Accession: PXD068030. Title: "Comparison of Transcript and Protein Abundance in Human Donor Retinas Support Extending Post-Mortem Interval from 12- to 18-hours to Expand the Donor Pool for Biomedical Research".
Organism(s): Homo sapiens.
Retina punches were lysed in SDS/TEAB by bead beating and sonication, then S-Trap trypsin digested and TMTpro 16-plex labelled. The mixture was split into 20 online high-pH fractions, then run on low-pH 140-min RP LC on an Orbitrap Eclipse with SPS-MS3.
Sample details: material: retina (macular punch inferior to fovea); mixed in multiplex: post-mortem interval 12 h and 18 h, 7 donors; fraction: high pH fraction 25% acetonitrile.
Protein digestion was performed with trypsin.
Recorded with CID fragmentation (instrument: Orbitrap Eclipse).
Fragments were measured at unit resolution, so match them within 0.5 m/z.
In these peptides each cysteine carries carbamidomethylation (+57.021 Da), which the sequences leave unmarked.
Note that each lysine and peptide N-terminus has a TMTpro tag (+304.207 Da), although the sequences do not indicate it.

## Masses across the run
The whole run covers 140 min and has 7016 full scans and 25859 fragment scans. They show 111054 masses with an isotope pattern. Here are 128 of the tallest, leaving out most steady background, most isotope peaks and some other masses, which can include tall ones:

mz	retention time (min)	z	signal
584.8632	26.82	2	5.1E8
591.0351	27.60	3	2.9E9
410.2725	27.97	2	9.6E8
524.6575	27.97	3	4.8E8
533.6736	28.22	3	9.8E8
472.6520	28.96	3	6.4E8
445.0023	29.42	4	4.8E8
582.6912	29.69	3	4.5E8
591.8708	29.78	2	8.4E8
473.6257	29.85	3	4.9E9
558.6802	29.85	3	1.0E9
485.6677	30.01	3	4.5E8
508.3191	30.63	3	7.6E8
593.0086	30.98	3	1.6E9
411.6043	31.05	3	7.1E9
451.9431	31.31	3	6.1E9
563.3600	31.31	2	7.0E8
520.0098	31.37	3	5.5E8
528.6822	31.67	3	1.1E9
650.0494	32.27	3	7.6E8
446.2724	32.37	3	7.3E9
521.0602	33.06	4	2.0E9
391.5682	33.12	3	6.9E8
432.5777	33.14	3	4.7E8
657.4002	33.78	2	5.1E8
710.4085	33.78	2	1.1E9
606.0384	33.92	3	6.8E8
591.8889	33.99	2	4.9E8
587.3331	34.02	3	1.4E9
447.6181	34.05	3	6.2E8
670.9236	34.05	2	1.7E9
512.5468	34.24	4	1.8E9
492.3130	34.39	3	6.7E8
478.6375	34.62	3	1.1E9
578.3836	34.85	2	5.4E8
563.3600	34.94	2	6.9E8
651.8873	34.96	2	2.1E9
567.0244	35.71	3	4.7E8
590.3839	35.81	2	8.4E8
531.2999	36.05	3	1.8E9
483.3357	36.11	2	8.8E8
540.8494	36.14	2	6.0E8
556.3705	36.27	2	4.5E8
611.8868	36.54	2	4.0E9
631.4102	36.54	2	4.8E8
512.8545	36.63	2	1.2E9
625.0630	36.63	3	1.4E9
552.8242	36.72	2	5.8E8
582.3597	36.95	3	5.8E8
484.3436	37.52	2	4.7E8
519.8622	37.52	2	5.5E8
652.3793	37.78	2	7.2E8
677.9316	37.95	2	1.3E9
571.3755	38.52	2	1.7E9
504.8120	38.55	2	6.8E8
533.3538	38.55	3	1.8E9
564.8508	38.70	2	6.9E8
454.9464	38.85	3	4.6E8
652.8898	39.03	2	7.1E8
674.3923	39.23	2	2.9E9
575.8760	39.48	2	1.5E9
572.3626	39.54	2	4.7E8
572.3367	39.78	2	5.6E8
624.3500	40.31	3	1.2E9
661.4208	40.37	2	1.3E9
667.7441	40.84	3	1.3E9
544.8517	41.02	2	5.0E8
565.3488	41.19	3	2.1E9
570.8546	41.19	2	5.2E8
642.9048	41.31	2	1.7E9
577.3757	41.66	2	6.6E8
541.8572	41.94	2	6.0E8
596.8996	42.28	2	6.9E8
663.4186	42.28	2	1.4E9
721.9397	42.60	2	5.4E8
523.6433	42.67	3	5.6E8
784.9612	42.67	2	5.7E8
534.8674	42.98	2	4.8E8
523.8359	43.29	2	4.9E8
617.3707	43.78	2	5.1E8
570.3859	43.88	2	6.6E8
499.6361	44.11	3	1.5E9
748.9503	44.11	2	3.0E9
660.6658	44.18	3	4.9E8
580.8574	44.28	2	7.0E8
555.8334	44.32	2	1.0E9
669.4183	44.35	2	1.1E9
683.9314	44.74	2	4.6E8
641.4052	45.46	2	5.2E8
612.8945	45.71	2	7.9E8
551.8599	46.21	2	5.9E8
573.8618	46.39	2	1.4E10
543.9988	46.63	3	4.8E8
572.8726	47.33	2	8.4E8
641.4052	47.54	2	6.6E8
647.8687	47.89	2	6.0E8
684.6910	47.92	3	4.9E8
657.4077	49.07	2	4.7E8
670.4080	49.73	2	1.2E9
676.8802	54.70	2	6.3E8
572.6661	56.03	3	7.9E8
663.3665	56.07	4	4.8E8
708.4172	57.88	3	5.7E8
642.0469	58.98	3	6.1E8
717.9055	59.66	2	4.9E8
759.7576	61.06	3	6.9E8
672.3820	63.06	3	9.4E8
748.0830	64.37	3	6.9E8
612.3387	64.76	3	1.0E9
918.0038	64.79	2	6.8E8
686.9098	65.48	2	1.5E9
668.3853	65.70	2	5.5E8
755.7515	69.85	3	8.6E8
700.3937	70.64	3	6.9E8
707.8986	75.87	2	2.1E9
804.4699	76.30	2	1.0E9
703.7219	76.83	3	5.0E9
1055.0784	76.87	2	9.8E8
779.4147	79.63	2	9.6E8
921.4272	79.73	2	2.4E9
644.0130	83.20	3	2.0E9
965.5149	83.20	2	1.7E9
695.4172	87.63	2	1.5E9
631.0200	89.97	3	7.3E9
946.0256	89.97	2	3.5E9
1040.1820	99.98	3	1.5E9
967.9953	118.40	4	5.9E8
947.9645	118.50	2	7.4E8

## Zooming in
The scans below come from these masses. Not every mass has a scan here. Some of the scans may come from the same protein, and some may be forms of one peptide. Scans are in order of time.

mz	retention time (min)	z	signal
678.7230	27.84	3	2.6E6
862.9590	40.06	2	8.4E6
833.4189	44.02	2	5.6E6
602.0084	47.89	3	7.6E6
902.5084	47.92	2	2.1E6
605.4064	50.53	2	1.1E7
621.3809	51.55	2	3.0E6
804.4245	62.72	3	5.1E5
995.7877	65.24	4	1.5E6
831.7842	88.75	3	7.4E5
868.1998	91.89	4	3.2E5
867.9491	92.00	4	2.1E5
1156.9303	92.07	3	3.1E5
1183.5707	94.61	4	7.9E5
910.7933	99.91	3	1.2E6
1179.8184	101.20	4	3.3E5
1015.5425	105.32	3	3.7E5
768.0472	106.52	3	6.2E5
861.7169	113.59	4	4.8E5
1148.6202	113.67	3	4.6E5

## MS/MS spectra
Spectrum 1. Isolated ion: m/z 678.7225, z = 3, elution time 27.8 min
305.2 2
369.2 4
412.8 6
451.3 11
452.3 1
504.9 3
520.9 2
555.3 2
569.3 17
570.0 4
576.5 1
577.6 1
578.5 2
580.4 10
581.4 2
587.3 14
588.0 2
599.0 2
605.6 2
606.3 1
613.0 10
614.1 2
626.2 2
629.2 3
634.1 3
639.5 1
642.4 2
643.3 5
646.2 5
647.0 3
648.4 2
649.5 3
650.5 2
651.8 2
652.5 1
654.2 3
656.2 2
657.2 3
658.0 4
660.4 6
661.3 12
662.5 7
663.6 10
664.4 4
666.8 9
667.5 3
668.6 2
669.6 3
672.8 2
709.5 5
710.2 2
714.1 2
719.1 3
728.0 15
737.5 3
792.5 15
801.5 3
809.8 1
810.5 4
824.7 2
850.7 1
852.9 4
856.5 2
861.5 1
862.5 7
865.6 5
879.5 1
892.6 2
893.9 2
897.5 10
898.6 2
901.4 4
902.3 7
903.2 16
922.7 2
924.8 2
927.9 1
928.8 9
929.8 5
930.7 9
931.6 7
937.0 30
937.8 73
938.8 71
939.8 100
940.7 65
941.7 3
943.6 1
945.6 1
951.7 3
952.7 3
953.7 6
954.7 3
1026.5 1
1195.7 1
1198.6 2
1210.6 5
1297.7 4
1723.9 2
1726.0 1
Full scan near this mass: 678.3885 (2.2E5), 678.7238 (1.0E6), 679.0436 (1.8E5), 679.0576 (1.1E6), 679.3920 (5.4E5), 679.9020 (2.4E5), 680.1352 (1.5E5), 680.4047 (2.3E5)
Fragment annotation:
369.2	b1^2
412.8	b2^2
451.3	y1
452.3	y1+i
569.3	b5^2
580.4	y2
581.4	y2+i
613.0	b6^2
649.5	y9^2
663.6	b7^2
728.0	b8^2
737.5	b1
792.5	b9^2 or y4-H2O
810.5	y4
897.5	y5
898.6	y5+i
1026.5	y6
1210.6	y8
1297.7	y9
Interpretation: KSPSESTEEK
Confidence: very strong, 99%
From: PH and SEC7 domain-containing protein 3 (PSD3, Q9NYI0)

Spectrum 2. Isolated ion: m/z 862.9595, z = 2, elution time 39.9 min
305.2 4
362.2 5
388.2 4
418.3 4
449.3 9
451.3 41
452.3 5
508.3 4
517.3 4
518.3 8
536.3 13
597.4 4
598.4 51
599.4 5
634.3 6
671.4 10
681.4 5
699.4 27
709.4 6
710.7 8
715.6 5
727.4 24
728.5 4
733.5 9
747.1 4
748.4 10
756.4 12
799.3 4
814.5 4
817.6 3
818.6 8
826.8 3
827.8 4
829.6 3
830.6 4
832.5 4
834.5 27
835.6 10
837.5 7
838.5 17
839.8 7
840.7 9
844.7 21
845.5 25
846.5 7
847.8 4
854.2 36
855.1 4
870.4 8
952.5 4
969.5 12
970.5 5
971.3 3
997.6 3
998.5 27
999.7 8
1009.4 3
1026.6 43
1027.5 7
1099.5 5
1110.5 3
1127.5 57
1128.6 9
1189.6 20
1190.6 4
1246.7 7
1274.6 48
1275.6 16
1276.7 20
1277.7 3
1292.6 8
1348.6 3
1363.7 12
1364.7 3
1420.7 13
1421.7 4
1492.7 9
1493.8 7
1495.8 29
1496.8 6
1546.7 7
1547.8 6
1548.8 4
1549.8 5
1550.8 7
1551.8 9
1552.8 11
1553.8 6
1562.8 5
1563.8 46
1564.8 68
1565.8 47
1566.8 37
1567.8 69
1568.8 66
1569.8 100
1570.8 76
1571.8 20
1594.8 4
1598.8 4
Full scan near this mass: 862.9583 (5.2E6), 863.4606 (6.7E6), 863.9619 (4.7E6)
Fragment annotation:
362.2	b1
449.3	b2
451.3	y1
452.3	y1+i
508.3	a3
518.3	b3-H2O
536.3	b3
598.4	y2
599.4	y2+i
671.4	a4
681.4	b4-H2O
699.4	b4
709.4	y3-H2O
727.4	y3
728.5	y3+i
756.4	b5
837.5	y4-H2O
838.5	y4-NH3
854.2	prec-H2O^2
870.4	b6
952.5	y5-NH3
969.5	y5
998.5	b7
999.7	b7+i
1026.6	y6
1027.5	y6+i
1099.5	a8
1110.5	b8-NH3
1127.5	b8
1128.6	b8+i
1189.6	y7
1190.6	y7+i
1274.6	b9
1275.6	b9+i
1276.7	y8
1277.7	y8+i
1363.7	y9
1364.7	y9+i
Interpretation: GSSYGNQEFK
Confidence: very strong, 99%
From: 1-acyl-sn-glycerol-3-phosphate acyltransferase gamma (AGPAT3, Q9NRZ7)

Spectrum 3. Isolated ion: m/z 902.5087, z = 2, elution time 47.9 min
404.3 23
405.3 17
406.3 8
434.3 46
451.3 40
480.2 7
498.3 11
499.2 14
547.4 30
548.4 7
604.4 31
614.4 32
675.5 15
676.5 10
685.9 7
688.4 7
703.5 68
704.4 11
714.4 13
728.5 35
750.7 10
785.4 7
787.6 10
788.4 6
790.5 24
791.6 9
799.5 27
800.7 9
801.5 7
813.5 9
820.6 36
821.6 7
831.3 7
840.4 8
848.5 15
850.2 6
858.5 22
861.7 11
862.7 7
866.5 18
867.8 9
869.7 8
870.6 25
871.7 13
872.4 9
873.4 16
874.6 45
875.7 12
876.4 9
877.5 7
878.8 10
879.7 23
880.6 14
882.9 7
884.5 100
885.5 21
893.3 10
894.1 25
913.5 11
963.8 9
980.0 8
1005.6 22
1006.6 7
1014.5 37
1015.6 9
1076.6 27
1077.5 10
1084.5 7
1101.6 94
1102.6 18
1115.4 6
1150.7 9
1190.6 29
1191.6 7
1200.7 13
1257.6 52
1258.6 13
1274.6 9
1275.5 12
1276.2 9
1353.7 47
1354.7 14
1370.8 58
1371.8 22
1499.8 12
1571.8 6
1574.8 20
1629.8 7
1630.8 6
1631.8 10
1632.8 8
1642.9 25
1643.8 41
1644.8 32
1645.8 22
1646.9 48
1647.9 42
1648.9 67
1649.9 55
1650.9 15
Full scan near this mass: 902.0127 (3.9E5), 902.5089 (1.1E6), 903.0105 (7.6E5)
Fragment annotation:
434.3	b1
451.3	y1
547.4	b2
548.4	b2+i
604.4	b3
614.4	y2
675.5	a4
685.9	y10^2
703.5	b4
704.4	b4+i
728.5	y3
790.5	b5
791.6	b5+i
799.5	y4
913.5	y5
1005.6	b7
1006.6	b7+i
1014.5	y6
1015.6	y6+i
1076.6	b8
1077.5	b8+i
1084.5	y7-NH3
1101.6	y7
1102.6	y7+i
1190.6	b9
1191.6	b9+i
1200.7	y8
1257.6	y9
1258.6	y9+i
1353.7	b10
1354.7	b10+i
1370.8	y10
1371.8	y10+i
Interpretation: ELGVSTNANYK
Confidence: very strong, 99%
From: Ubiquitin-like domain-containing CTD phosphatase 1 (UBLCP1, Q8WVY7)

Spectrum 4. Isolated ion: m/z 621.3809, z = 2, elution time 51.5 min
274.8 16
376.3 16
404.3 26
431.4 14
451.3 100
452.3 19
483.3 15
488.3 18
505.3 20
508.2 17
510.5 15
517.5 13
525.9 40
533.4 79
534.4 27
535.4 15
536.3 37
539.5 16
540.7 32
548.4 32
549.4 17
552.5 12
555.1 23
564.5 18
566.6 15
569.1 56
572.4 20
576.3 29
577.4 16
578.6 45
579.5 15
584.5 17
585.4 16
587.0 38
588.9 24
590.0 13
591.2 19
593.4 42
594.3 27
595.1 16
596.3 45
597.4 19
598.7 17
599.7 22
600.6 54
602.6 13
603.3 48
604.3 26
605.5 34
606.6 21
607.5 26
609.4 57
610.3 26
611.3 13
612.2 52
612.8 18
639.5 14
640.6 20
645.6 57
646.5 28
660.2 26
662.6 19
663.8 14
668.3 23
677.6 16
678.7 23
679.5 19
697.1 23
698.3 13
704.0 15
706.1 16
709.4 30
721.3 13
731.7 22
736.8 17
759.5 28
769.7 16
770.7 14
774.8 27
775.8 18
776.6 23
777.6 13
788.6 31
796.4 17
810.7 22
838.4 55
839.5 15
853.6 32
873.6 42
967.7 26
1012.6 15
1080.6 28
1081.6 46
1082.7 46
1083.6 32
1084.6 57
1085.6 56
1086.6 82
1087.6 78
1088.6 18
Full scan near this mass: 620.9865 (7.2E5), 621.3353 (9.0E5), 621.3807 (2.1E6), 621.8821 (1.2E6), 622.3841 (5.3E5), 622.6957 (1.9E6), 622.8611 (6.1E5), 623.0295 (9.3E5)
Fragment annotation:
376.3	a1
404.3	b1
483.3	y4
505.3	a2
533.4	b2
534.4	b2+i
596.3	y5
597.4	y5+i
612.2	prec-H2O^2
709.4	y6
759.5	b4
838.4	y7
839.5	y7+i
873.6	b5
Interpretation: VEILNPPR
Confidence: strong, 90%
From: Ubiquitin-like domain-containing CTD phosphatase 1 (UBLCP1, Q8WVY7)

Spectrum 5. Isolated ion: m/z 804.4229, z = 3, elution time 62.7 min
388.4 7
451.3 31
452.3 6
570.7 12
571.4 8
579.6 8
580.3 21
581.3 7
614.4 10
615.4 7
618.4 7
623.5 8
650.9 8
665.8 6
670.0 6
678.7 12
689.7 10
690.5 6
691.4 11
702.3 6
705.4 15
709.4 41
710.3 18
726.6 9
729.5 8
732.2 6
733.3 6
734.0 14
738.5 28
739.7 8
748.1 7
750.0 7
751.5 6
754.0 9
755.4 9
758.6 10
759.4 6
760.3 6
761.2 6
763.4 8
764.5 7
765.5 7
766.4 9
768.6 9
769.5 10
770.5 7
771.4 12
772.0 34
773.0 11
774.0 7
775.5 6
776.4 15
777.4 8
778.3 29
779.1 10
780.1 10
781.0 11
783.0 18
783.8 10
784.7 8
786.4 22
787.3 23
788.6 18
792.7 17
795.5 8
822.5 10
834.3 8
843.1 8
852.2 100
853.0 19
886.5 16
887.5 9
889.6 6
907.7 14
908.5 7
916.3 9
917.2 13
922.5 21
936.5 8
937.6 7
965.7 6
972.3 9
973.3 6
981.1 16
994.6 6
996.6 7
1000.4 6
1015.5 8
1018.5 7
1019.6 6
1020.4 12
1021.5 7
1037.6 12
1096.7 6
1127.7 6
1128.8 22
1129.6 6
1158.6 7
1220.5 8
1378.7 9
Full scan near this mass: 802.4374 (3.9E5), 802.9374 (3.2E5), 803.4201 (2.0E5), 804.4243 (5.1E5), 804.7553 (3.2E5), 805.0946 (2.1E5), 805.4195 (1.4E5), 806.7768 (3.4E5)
Fragment annotation:
451.3	y1
452.3	y1+i
580.3	y2
581.3	y2+i
614.4	b10-H2O^2
623.5	b10^2
691.4	y3-H2O
709.4	y3
710.3	y3+i
738.5	b12^2
763.4	y12^2
786.4	b13-H2O^2
787.3	b4
795.5	b13^2
822.5	y4
843.1	b14-H2O^2
852.2	b14^2
886.5	b5
887.5	b5+i
916.3	b15^2
936.5	y5
981.1	b16^2
1037.6	y6
1158.6	b9
Interpretation: YFATVGGSASETNIEEK
Confidence: very strong, 99%
From: Unconventional myosin-Vb (MYO5B, Q9ULV0)

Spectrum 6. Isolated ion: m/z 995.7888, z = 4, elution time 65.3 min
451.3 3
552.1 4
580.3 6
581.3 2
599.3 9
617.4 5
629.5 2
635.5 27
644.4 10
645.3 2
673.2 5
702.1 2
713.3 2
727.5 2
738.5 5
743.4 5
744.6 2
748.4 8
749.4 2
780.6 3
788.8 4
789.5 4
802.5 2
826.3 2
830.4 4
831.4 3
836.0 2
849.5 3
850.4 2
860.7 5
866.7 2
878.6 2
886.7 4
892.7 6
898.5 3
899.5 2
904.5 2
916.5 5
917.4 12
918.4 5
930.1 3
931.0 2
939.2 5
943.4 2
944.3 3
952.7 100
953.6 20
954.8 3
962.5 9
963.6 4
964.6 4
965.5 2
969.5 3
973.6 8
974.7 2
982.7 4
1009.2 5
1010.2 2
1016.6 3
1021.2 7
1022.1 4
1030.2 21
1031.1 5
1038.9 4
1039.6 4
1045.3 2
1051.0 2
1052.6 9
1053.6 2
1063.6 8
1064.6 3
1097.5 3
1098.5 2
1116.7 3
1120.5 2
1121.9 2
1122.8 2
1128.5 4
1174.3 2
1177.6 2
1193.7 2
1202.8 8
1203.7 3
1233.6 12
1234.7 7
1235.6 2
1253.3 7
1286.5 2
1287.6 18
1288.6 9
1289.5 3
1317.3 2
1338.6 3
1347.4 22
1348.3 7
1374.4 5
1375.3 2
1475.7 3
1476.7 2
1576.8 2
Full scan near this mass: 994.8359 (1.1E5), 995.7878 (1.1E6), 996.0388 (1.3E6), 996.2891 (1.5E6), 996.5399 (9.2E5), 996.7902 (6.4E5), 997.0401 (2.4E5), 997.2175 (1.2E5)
Fragment annotation:
451.3	y1
580.3	y2
581.3	y2+i
644.4	y9^2
743.4	y3
744.6	y3+i
748.4	b5
749.4	b5+i
830.4	y4
849.5	b6
850.4	b6+i
917.4	y5
918.4	y5+i
952.7	y12^2
962.5	b7
963.6	b7+i
973.6	b17-H2O^2
1016.6	y6
1030.2	b18-H2O^2
1052.6	y14^2
1063.6	b8
1064.6	b8+i
1116.7	y15^2
1202.8	y17^2
1233.6	b10
1234.7	b10+i
1253.3	y18^2
1287.6	y9
1288.6	y9+i
1317.3	y19^2
1347.4	b21^2
1374.4	y20^2
1475.7	b12
1476.7	b12+i
Interpretation: ATDGVTLTGINQTGDQSLPSKPSSVSSYEK
Confidence: very strong, 99%
From: a variant or close relative of Protein kinase C and casein kinase substrate in neurons protein 2 (PACSIN2, Q9UNF0)

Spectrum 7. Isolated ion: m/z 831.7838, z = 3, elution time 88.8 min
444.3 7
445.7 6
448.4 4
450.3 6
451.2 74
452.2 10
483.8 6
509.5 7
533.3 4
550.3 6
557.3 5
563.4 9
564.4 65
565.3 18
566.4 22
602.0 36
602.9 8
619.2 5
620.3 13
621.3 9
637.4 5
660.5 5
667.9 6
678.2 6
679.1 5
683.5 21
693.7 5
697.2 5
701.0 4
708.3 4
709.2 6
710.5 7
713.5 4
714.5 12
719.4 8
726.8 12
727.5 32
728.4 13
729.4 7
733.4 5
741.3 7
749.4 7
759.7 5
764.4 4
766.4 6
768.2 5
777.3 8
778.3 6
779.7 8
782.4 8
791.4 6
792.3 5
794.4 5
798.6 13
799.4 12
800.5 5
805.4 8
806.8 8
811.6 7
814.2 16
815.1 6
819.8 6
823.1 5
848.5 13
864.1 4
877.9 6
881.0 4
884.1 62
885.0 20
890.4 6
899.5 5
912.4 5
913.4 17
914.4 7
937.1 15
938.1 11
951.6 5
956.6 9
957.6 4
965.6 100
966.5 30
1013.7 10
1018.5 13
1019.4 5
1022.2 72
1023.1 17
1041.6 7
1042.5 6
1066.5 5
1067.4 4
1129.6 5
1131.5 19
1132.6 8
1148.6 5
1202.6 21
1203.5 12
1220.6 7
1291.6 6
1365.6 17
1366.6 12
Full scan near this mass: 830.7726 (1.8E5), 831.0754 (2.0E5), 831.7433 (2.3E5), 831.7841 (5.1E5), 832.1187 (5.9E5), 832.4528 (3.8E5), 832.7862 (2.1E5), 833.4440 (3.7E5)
Fragment annotation:
451.2	y1
452.2	y1+i
564.4	y2
565.3	y2+i
566.4	b7^2
602.0	b8^2
683.5	b9^2
726.8	b10^2
727.5	y3
728.4	y3+i
777.3	b4
848.5	b12^2
884.1	b13^2
890.4	b5
913.4	y5
914.4	y5+i
956.6	b14-H2O^2
965.6	b14^2
1018.5	b6
1019.4	b6+i
1022.2	b15^2
1041.6	y6
1131.5	b7
1132.6	b7+i
1202.6	b8
1203.5	b8+i
1291.6	y8
1365.6	b9
1366.6	b9+i
Interpretation: DEDILQLAYSQDAYLK
Confidence: very strong, 99%
From: Rho GTPase-activating protein 23 (ARHGAP23, Q9P227)

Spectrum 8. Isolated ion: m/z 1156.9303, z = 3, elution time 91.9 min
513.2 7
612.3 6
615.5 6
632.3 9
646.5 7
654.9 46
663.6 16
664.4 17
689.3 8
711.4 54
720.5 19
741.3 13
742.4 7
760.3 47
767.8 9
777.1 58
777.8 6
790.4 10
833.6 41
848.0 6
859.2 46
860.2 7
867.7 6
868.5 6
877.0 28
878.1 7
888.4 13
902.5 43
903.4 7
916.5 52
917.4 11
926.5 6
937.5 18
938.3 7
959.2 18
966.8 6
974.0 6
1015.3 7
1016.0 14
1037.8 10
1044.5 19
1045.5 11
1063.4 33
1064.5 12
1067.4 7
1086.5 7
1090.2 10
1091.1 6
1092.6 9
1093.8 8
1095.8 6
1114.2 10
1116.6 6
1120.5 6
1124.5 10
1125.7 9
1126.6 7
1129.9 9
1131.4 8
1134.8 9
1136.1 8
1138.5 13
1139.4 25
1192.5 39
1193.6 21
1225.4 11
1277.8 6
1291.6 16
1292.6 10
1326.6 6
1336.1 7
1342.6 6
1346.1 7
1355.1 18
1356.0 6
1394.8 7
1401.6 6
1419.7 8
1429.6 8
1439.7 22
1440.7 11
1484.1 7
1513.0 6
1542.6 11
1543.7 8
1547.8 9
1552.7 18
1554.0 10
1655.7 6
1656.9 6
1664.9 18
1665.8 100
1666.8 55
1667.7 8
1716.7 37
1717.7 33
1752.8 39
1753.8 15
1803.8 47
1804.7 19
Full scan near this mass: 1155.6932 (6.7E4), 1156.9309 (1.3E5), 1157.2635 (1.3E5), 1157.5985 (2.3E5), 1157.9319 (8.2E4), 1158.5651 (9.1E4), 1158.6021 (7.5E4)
Fragment annotation:
632.3	y5
646.5	y11^2
689.3	b3
760.3	y6
777.1	b10^2
790.4	b4
833.6	b11^2
859.2	y15^2 or y7
877.0	b12^2
902.5	y16^2
916.5	y8
917.4	y8+i
937.5	b5
938.3	b5+i
959.2	y17^2
1016.0	y18^2
1063.4	y9
1064.5	y9+i
1139.4	b17^2
1192.5	y10
1193.6	y10+i
1225.4	b7
1291.6	y11
1292.6	y11+i
1326.6	b8
1346.1	b21-H2O^2
1355.1	b21^2
1401.6	y12-H2O
1419.7	y12
1439.7	b9
1440.7	b9+i
1547.8	b24^2
1552.7	b10
1665.8	b11
1666.8	b11+i
1716.7	y15
1717.7	y15+i
1752.8	b12
1753.8	b12+i
1803.8	y16
1804.7	y16+i
Interpretation: QQQTFCQTLLLSPEAQVEFGVQQEISR
Confidence: very strong, 99%
From: Unconventional myosin-Vb (MYO5B, Q9ULV0)

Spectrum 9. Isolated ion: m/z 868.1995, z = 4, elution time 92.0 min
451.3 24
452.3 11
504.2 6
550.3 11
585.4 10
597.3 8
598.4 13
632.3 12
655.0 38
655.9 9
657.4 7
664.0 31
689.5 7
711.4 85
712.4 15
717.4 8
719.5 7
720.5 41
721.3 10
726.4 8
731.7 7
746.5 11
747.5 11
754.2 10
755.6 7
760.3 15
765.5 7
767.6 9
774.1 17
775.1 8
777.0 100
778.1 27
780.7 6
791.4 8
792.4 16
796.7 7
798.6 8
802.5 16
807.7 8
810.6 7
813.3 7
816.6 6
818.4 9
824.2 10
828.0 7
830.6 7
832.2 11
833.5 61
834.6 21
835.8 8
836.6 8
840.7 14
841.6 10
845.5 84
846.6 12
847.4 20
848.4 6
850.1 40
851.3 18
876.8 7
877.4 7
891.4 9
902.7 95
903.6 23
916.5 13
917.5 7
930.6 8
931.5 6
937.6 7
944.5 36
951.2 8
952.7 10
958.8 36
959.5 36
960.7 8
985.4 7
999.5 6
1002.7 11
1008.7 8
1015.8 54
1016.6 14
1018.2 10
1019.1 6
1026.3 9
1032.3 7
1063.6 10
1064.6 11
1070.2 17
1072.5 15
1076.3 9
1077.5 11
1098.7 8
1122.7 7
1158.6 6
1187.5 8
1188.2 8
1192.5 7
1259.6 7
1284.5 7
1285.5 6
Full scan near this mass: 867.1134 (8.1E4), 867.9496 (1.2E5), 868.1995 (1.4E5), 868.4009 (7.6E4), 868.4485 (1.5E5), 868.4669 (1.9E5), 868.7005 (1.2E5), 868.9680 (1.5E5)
Fragment annotation:
504.2	y4
632.3	y5
664.0	b8^2
689.5	b3
760.3	y6
810.6	y14^2
902.7	y16^2
916.5	y8
917.5	y8+i
937.6	b5
958.8	y17^2
1015.8	y18^2
1063.6	y9
1072.5	y19^2
1122.7	y20^2
1192.5	y10
Interpretation: QQQTFCQTLLLSPEAQVEFGVQQEISR at M+1
Confidence: very strong, 98%
From: Unconventional myosin-Vb (MYO5B, Q9ULV0)

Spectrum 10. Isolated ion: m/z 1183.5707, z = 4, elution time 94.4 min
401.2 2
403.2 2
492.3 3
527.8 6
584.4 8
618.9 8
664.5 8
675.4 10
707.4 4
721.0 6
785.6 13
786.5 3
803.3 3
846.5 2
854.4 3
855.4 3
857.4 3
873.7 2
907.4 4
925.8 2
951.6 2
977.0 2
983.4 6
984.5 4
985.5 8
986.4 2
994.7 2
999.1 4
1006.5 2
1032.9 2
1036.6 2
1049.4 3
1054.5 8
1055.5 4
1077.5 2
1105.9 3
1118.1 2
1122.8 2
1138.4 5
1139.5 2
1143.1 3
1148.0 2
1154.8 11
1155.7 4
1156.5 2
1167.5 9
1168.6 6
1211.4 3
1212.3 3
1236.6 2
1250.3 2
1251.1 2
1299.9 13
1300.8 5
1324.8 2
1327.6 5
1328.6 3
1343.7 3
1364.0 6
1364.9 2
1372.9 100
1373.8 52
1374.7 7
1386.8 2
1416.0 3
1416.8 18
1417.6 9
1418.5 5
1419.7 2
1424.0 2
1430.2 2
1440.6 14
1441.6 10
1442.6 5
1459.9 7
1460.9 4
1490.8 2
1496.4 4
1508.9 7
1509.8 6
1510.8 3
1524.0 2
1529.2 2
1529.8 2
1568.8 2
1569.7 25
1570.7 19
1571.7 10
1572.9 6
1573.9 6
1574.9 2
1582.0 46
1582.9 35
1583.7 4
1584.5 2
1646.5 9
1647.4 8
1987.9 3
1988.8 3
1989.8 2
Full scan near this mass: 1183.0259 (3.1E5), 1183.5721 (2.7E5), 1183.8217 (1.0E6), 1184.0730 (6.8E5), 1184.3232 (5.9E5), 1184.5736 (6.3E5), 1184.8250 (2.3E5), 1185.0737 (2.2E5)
Fragment annotation:
707.4	b4
785.6	b11^2
846.5	y8
854.4	b5
983.4	b6
984.5	b6+i
999.1	y16^2
1054.5	b7
1055.5	b7+i
1077.5	y11
1154.8	y19^2
1167.5	b8
1168.6	b8+i
1327.6	b9
1328.6	b9+i
1372.9	y23^2
1417.6	y14
1418.5	y14+i
1440.6	b10
1459.9	y25^2
1569.7	b11
1570.7	b11+i
1582.0	y27^2
1646.5	y28^2
1987.9	b15
1988.8	b15+i
Interpretation: ADDTFEALCIEPFSSPPELPDVM[+15.9949]KPQDSGSSANEQAVQ
Confidence: very strong, 99%
From: Elongin-B (ELOB, Q15370)

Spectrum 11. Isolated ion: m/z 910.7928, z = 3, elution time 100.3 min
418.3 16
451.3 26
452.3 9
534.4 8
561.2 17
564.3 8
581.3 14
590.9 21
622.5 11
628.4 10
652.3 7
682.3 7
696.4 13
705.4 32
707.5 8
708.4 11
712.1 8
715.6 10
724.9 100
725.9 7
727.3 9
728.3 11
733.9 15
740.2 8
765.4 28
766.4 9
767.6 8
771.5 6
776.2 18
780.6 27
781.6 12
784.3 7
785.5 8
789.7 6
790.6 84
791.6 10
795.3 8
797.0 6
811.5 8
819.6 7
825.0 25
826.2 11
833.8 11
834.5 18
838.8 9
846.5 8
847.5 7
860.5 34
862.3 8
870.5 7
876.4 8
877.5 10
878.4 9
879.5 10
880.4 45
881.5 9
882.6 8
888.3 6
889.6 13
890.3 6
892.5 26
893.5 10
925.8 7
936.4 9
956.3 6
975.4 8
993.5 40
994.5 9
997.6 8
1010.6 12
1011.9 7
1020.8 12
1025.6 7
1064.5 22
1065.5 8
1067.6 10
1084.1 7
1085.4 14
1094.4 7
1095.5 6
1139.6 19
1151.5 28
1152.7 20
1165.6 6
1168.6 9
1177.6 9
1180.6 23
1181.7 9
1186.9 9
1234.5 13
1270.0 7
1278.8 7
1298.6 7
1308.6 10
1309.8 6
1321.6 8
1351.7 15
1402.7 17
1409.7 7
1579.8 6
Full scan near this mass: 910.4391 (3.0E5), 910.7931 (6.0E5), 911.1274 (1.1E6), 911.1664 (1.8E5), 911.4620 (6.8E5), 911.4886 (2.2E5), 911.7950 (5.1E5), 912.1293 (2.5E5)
Fragment annotation:
418.3	b1
561.2	y5
581.3	b2
652.3	y13-H2O^2
705.4	b9^2
708.4	y6
765.4	y7
766.4	y7+i
776.2	y15^2
790.6	b11^2
825.0	b12-H2O^2
860.5	b13-H2O^2
862.3	y8-H2O
880.4	y8
881.5	y8+i
936.4	b5
975.4	y9-H2O
993.5	y9
994.5	y9+i
1011.9	b16^2
1064.5	y10
1065.5	y10+i
1067.6	b6
1151.5	y11
1177.6	b19-H2O^2
1180.6	b7
1181.7	b7+i
1186.9	b19^2
1278.8	b21^2
1308.6	b8
1309.8	b8+i
1321.6	y13
1409.7	b9
1579.8	b11
Interpretation: IYPEEMIQTGISAIDGM[+15.9949]N[+0.9840]SIAR
Confidence: strong, 90%
From: V-type proton ATPase subunit B, brain isoform (ATP6V1B2, P21281)

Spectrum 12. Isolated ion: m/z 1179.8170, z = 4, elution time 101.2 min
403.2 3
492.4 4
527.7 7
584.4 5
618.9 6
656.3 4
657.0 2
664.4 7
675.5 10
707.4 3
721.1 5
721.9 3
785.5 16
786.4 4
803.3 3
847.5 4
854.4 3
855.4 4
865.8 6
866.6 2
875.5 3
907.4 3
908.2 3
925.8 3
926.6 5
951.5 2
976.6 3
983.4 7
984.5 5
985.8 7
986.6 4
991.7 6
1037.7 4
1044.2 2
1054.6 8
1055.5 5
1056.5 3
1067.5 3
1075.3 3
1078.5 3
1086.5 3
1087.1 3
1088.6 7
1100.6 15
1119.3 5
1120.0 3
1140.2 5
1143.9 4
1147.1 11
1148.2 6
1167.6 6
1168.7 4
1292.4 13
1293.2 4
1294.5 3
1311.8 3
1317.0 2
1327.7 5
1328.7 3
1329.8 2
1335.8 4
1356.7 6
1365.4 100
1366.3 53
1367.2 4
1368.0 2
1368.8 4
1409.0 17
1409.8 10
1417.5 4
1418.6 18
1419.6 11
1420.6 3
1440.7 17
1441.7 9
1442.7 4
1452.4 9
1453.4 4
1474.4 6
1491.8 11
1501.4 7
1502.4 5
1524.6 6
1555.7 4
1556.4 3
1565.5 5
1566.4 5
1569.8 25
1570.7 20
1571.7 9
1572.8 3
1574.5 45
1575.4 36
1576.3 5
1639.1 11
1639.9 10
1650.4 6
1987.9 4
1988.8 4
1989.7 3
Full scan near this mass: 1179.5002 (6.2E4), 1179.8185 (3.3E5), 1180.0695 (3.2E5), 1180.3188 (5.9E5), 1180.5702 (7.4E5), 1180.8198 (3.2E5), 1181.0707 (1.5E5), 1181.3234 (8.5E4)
Relative to scan 10, this peptide measures about 15.01 Da lighter. Shared peaks include that scan's b6, b7, b8, b9, b10, b11, b11^2 and b15. Moved by the same mass, divided by the ion's charge: scan 10's y19^2 to 1147.1, y23^2 to 1365.4, y25^2 to 1452.4, y27^2 to 1574.5, y28^2 to 1639.1.
Fragment annotation:
707.4	b4
785.5	b11^2
847.5	y8
854.4	b5
983.4	b6
984.5	b6+i
1054.6	b7
1055.5	b7+i
1078.5	y11
1147.1	y19^2
1167.6	b8
1168.7	b8+i
1327.7	b9
1328.7	b9+i
1365.4	y23^2
1409.0	y24^2
1418.6	y14
1419.6	y14+i
1440.7	b10
1441.7	b10+i
1452.4	y25^2
1569.8	b11
1570.7	b11+i
1574.5	y27^2
1639.1	y28^2
1987.9	b15
1988.8	b15+i
Interpretation: ADDTFEALCIEPFSSPPELPDVMKPQDSGSSAN[+0.9840]EQAVQ
Confidence: moderate, 65%
Other candidates: ADDTFEALCIEPFSSPPELPDVMKPQDSGSSANEQ[+0.9840]AVQ - very weak, 10%; ADDTFEALCIEPFSSPPELPDVMKPQDSGSSANEQAVQ[+0.9840] - very weak, 10%
From: Elongin-B (ELOB, Q15370), if the peptide is right

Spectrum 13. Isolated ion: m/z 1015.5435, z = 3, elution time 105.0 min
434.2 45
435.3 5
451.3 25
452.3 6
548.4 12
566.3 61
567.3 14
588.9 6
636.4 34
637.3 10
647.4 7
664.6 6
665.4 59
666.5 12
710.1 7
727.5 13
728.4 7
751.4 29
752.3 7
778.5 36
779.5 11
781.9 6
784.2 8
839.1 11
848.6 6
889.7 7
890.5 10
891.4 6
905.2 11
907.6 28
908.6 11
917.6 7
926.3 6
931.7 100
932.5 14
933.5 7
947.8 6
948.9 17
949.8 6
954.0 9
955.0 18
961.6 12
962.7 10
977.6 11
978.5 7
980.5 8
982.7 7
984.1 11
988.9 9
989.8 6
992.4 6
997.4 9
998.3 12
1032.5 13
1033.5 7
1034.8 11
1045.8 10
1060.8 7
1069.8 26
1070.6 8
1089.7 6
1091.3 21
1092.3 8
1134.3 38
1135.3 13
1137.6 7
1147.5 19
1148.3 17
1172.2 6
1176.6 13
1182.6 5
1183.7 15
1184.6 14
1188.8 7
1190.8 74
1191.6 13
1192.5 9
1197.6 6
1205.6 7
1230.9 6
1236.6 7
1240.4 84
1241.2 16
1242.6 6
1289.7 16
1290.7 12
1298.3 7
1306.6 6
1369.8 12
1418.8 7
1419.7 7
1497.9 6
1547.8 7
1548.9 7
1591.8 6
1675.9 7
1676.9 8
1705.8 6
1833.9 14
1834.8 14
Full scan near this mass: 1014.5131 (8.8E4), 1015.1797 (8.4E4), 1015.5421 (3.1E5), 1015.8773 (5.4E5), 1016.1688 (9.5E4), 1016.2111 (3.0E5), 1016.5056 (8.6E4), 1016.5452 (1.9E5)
Fragment annotation:
434.2	b1
435.3	b1+i
451.3	y1
452.3	y1+i
548.4	y2-H2O
566.3	y2
567.3	y2+i
636.4	b10-H2O^2
647.4	y3-H2O
665.4	y3
666.5	y3+i
710.1	b11^2
727.5	b4
728.4	b4+i
778.5	y4
779.5	y4+i
890.5	b5
891.4	b5+i
907.6	y5
908.6	y5+i
931.7	b14^2
961.6	b6
1032.5	b7
1033.5	b7+i
1069.8	b16^2 or y16-NH3^2
1089.7	b8
1134.3	b17^2
1176.6	b9
1183.7	y7
1184.6	y7+i
1190.8	b18^2
1240.4	b19^2
1289.7	b10
1290.7	b10+i
1369.8	y8
1418.8	b11
1419.7	b11+i
1497.9	y9
1547.8	b12
1548.9	b12+i
1675.9	b13
1676.9	b13+i
Interpretation: EPPVYAAGSLEEQWYLEIVDK
Confidence: very strong, 99%
From: Zinc finger protein 512 (ZNF512, Q96ME7)

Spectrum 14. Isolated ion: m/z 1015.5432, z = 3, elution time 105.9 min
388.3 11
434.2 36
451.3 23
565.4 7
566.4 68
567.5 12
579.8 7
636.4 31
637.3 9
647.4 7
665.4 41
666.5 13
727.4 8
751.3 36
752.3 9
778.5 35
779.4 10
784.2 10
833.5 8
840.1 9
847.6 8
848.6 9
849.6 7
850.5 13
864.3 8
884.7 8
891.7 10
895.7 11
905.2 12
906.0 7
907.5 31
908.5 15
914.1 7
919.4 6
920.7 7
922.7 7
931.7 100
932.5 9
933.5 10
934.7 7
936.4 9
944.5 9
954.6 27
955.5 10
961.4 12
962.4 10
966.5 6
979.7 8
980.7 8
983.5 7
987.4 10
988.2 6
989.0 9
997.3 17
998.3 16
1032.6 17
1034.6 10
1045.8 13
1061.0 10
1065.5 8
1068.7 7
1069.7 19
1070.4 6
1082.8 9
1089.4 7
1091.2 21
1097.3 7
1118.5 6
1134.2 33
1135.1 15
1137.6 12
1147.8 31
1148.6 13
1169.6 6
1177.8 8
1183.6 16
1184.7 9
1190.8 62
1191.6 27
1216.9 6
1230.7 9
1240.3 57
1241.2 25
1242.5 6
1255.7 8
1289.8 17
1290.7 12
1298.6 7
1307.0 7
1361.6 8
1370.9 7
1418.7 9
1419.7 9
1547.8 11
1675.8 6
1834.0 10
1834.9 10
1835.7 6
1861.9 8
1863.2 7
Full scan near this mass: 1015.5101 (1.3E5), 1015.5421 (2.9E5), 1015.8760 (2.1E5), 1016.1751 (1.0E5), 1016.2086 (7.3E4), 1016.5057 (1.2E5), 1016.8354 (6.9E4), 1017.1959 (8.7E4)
Same precursor as scan 13. The peaks in common include that scan's b18^2, b19^2, y1, y2, y3, y4, y5 and y7.
Fragment annotation:
434.2	b1
451.3	y1
566.4	y2
567.5	y2+i
636.4	b10-H2O^2
647.4	y3-H2O
665.4	y3
666.5	y3+i
727.4	b4
778.5	y4
779.4	y4+i
907.5	y5
908.5	y5+i
922.7	b14-H2O^2
931.7	b14^2
961.4	b6
1032.6	b7
1134.2	b17^2
1148.6	a9
1183.6	y7
1184.7	y7+i
1190.8	b18^2
1240.3	b19^2
1289.8	b10
1290.7	b10+i
1418.7	b11
1419.7	b11+i
1547.8	b12
1675.8	b13
1861.9	b14
Interpretation: EPPVYAAGSLEEQWYLEIVDK
Confidence: very strong, 99%
From: Zinc finger protein 512 (ZNF512, Q96ME7)

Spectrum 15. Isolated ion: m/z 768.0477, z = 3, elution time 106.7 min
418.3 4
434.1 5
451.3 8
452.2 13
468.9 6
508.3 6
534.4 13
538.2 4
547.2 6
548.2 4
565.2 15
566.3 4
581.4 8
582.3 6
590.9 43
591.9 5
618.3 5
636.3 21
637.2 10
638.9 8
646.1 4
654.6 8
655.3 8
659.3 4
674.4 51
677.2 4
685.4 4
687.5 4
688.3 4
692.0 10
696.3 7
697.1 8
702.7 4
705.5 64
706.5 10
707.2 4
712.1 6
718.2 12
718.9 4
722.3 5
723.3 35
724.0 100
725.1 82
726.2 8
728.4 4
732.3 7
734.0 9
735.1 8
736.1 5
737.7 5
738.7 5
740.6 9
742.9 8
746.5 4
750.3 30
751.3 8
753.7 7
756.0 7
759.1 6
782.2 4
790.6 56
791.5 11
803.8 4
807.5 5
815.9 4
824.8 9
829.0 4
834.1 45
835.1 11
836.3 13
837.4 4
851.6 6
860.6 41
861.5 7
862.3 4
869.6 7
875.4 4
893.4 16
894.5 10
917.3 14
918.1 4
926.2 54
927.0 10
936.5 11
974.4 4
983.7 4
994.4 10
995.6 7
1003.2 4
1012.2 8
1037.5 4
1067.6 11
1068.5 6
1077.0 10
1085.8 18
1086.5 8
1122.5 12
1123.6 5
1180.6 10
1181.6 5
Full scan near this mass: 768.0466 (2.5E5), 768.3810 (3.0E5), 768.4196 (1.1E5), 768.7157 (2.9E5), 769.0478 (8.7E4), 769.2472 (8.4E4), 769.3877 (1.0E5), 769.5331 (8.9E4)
Relative to scan 11, this peptide measures about 428.24 Da lighter. Recurring here: scan 11's b1, b2, b5, b6, b7, b9^2 and b11^2. Moved by the same mass: that scan's y8 to 452.2 (y4 here), y9 to 565.2 (y5 here), y10 to 636.3 (y6 here), y11 to 723.3 (y7 here), y13 to 893.4 (y9 here).
Fragment annotation:
418.3	b1
434.1	y4-H2O
452.2	y4
534.4	b6^2
547.2	y5-H2O
565.2	y5
566.3	y5+i
581.4	b2
590.9	b7^2
636.3	y6
637.2	y6+i
705.5	b9^2
723.3	y7
734.0	b10^2
790.6	b11^2
807.5	b4
834.1	b12^2
836.3	y8
837.4	y8+i
860.6	b13-H2O^2
893.4	y9
894.5	y9+i
926.2	b14^2
936.5	b5
994.4	y10
995.6	y10+i
1067.6	b6
1068.5	b6+i
1085.8	b17^2
1122.5	y11
1123.6	y11+i
1180.6	b7
1181.6	b7+i
Interpretation: IYPEEMIQTGISAIDGM[+15.9949]N
Confidence: very strong, 99%
From: V-type proton ATPase subunit B, brain isoform (ATP6V1B2, P21281)

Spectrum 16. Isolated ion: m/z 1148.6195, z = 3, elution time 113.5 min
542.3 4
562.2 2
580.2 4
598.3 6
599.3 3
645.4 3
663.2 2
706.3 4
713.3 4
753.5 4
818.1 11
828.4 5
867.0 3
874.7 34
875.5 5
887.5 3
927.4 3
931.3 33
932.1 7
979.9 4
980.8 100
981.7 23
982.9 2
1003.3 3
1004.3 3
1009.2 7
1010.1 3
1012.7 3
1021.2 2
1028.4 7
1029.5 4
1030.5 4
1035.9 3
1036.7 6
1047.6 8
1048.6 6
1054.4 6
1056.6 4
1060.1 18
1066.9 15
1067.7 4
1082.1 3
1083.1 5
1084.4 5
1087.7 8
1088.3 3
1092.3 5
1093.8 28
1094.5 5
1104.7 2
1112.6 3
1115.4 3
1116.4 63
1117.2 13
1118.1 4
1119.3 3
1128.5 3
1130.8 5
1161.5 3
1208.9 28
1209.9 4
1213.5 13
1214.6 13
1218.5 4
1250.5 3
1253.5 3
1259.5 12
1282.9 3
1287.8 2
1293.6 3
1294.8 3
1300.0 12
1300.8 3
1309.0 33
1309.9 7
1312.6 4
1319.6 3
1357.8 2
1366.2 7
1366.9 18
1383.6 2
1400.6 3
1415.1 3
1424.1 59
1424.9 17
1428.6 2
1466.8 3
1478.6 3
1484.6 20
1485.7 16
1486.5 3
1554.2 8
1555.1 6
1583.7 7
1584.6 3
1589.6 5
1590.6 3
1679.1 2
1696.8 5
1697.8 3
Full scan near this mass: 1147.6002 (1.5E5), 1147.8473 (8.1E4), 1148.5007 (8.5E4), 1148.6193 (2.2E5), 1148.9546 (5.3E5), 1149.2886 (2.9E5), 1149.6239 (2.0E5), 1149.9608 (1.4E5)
Fragment annotation:
580.2	y5-H2O
598.3	y5
599.3	y5+i
645.4	b3
713.3	y6
818.1	b9^2
828.4	y7
874.7	b10^2
887.5	b5
927.4	y8
931.3	b11^2
980.8	b12^2
1028.4	y9
1029.5	y9+i
1066.9	b14^2
1116.4	b15^2
1208.9	b17^2
1213.5	y11
1259.5	b18^2
1300.0	b19-H2O^2
1309.0	b19^2
1312.6	y12
1424.1	b21^2
1484.6	y14
1485.7	y14+i
1583.7	y15
1584.6	y15+i
1696.8	y16
1697.8	y16+i
Interpretation: NIILEEGKEILVGDVGQTVDDPYATF
Confidence: very strong, 99%
From: Cofilin-1 (CFL1, P23528)

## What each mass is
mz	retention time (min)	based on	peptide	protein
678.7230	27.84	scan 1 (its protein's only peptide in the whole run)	KSPSESTEEK	PSD3 (rests on one peptide)
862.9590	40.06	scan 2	GSSYGNQEFK	AGPAT3
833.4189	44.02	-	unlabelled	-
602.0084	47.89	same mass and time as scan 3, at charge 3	ELGVSTNANYK	UBLCP1
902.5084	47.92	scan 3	ELGVSTNANYK	UBLCP1
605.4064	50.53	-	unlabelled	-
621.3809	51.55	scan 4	VEILNPPR	UBLCP1
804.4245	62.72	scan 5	YFATVGGSASETNIEEK	MYO5B
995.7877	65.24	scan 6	ATDGVTLTGINQTGDQSLPSKPSSVSSYEK	a variant or close relative of PACSIN2
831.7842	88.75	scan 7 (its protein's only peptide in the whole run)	DEDILQLAYSQDAYLK	ARHGAP23 (rests on one peptide)
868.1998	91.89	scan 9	QQQTFCQTLLLSPEAQVEFGVQQEISR at M+1	MYO5B
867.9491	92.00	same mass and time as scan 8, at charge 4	QQQTFCQTLLLSPEAQVEFGVQQEISR	MYO5B
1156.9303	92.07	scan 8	QQQTFCQTLLLSPEAQVEFGVQQEISR	MYO5B
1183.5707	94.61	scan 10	ADDTFEALCIEPFSSPPELPDVM[+15.9949]KPQDSGSSANEQAVQ	ELOB
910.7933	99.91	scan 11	IYPEEMIQTGISAIDGM[+15.9949]N[+0.9840]SIAR	ATP6V1B2
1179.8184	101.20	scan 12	ADDTFEALCIEPFSSPPELPDVMKPQDSGSSAN[+0.9840]EQAVQ (uncertain)	ELOB, if the peptide is right
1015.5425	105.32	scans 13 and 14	EPPVYAAGSLEEQWYLEIVDK	ZNF512
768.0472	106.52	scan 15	IYPEEMIQTGISAIDGM[+15.9949]N	ATP6V1B2
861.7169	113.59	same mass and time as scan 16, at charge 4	NIILEEGKEILVGDVGQTVDDPYATF	CFL1
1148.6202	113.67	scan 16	NIILEEGKEILVGDVGQTVDDPYATF	CFL1

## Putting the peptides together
- Scans 3 and 4: 2 peptides of Ubiquitin-like domain-containing CTD phosphatase 1 (UBLCP1, Q8WVY7). These scans cover residues 127-134 and 196-206 of its 318 residues.
- Scans 5, 8 and 9: 2 peptides of Unconventional myosin-Vb (MYO5B, Q9ULV0). These scans cover residues 179-195 and 1375-1401 of its 1848 residues.
- Scans 11 and 15: 2 peptides of V-type proton ATPase subunit B, brain isoform (ATP6V1B2, P21281). These scans cover residues 164-185 of its 511 residues.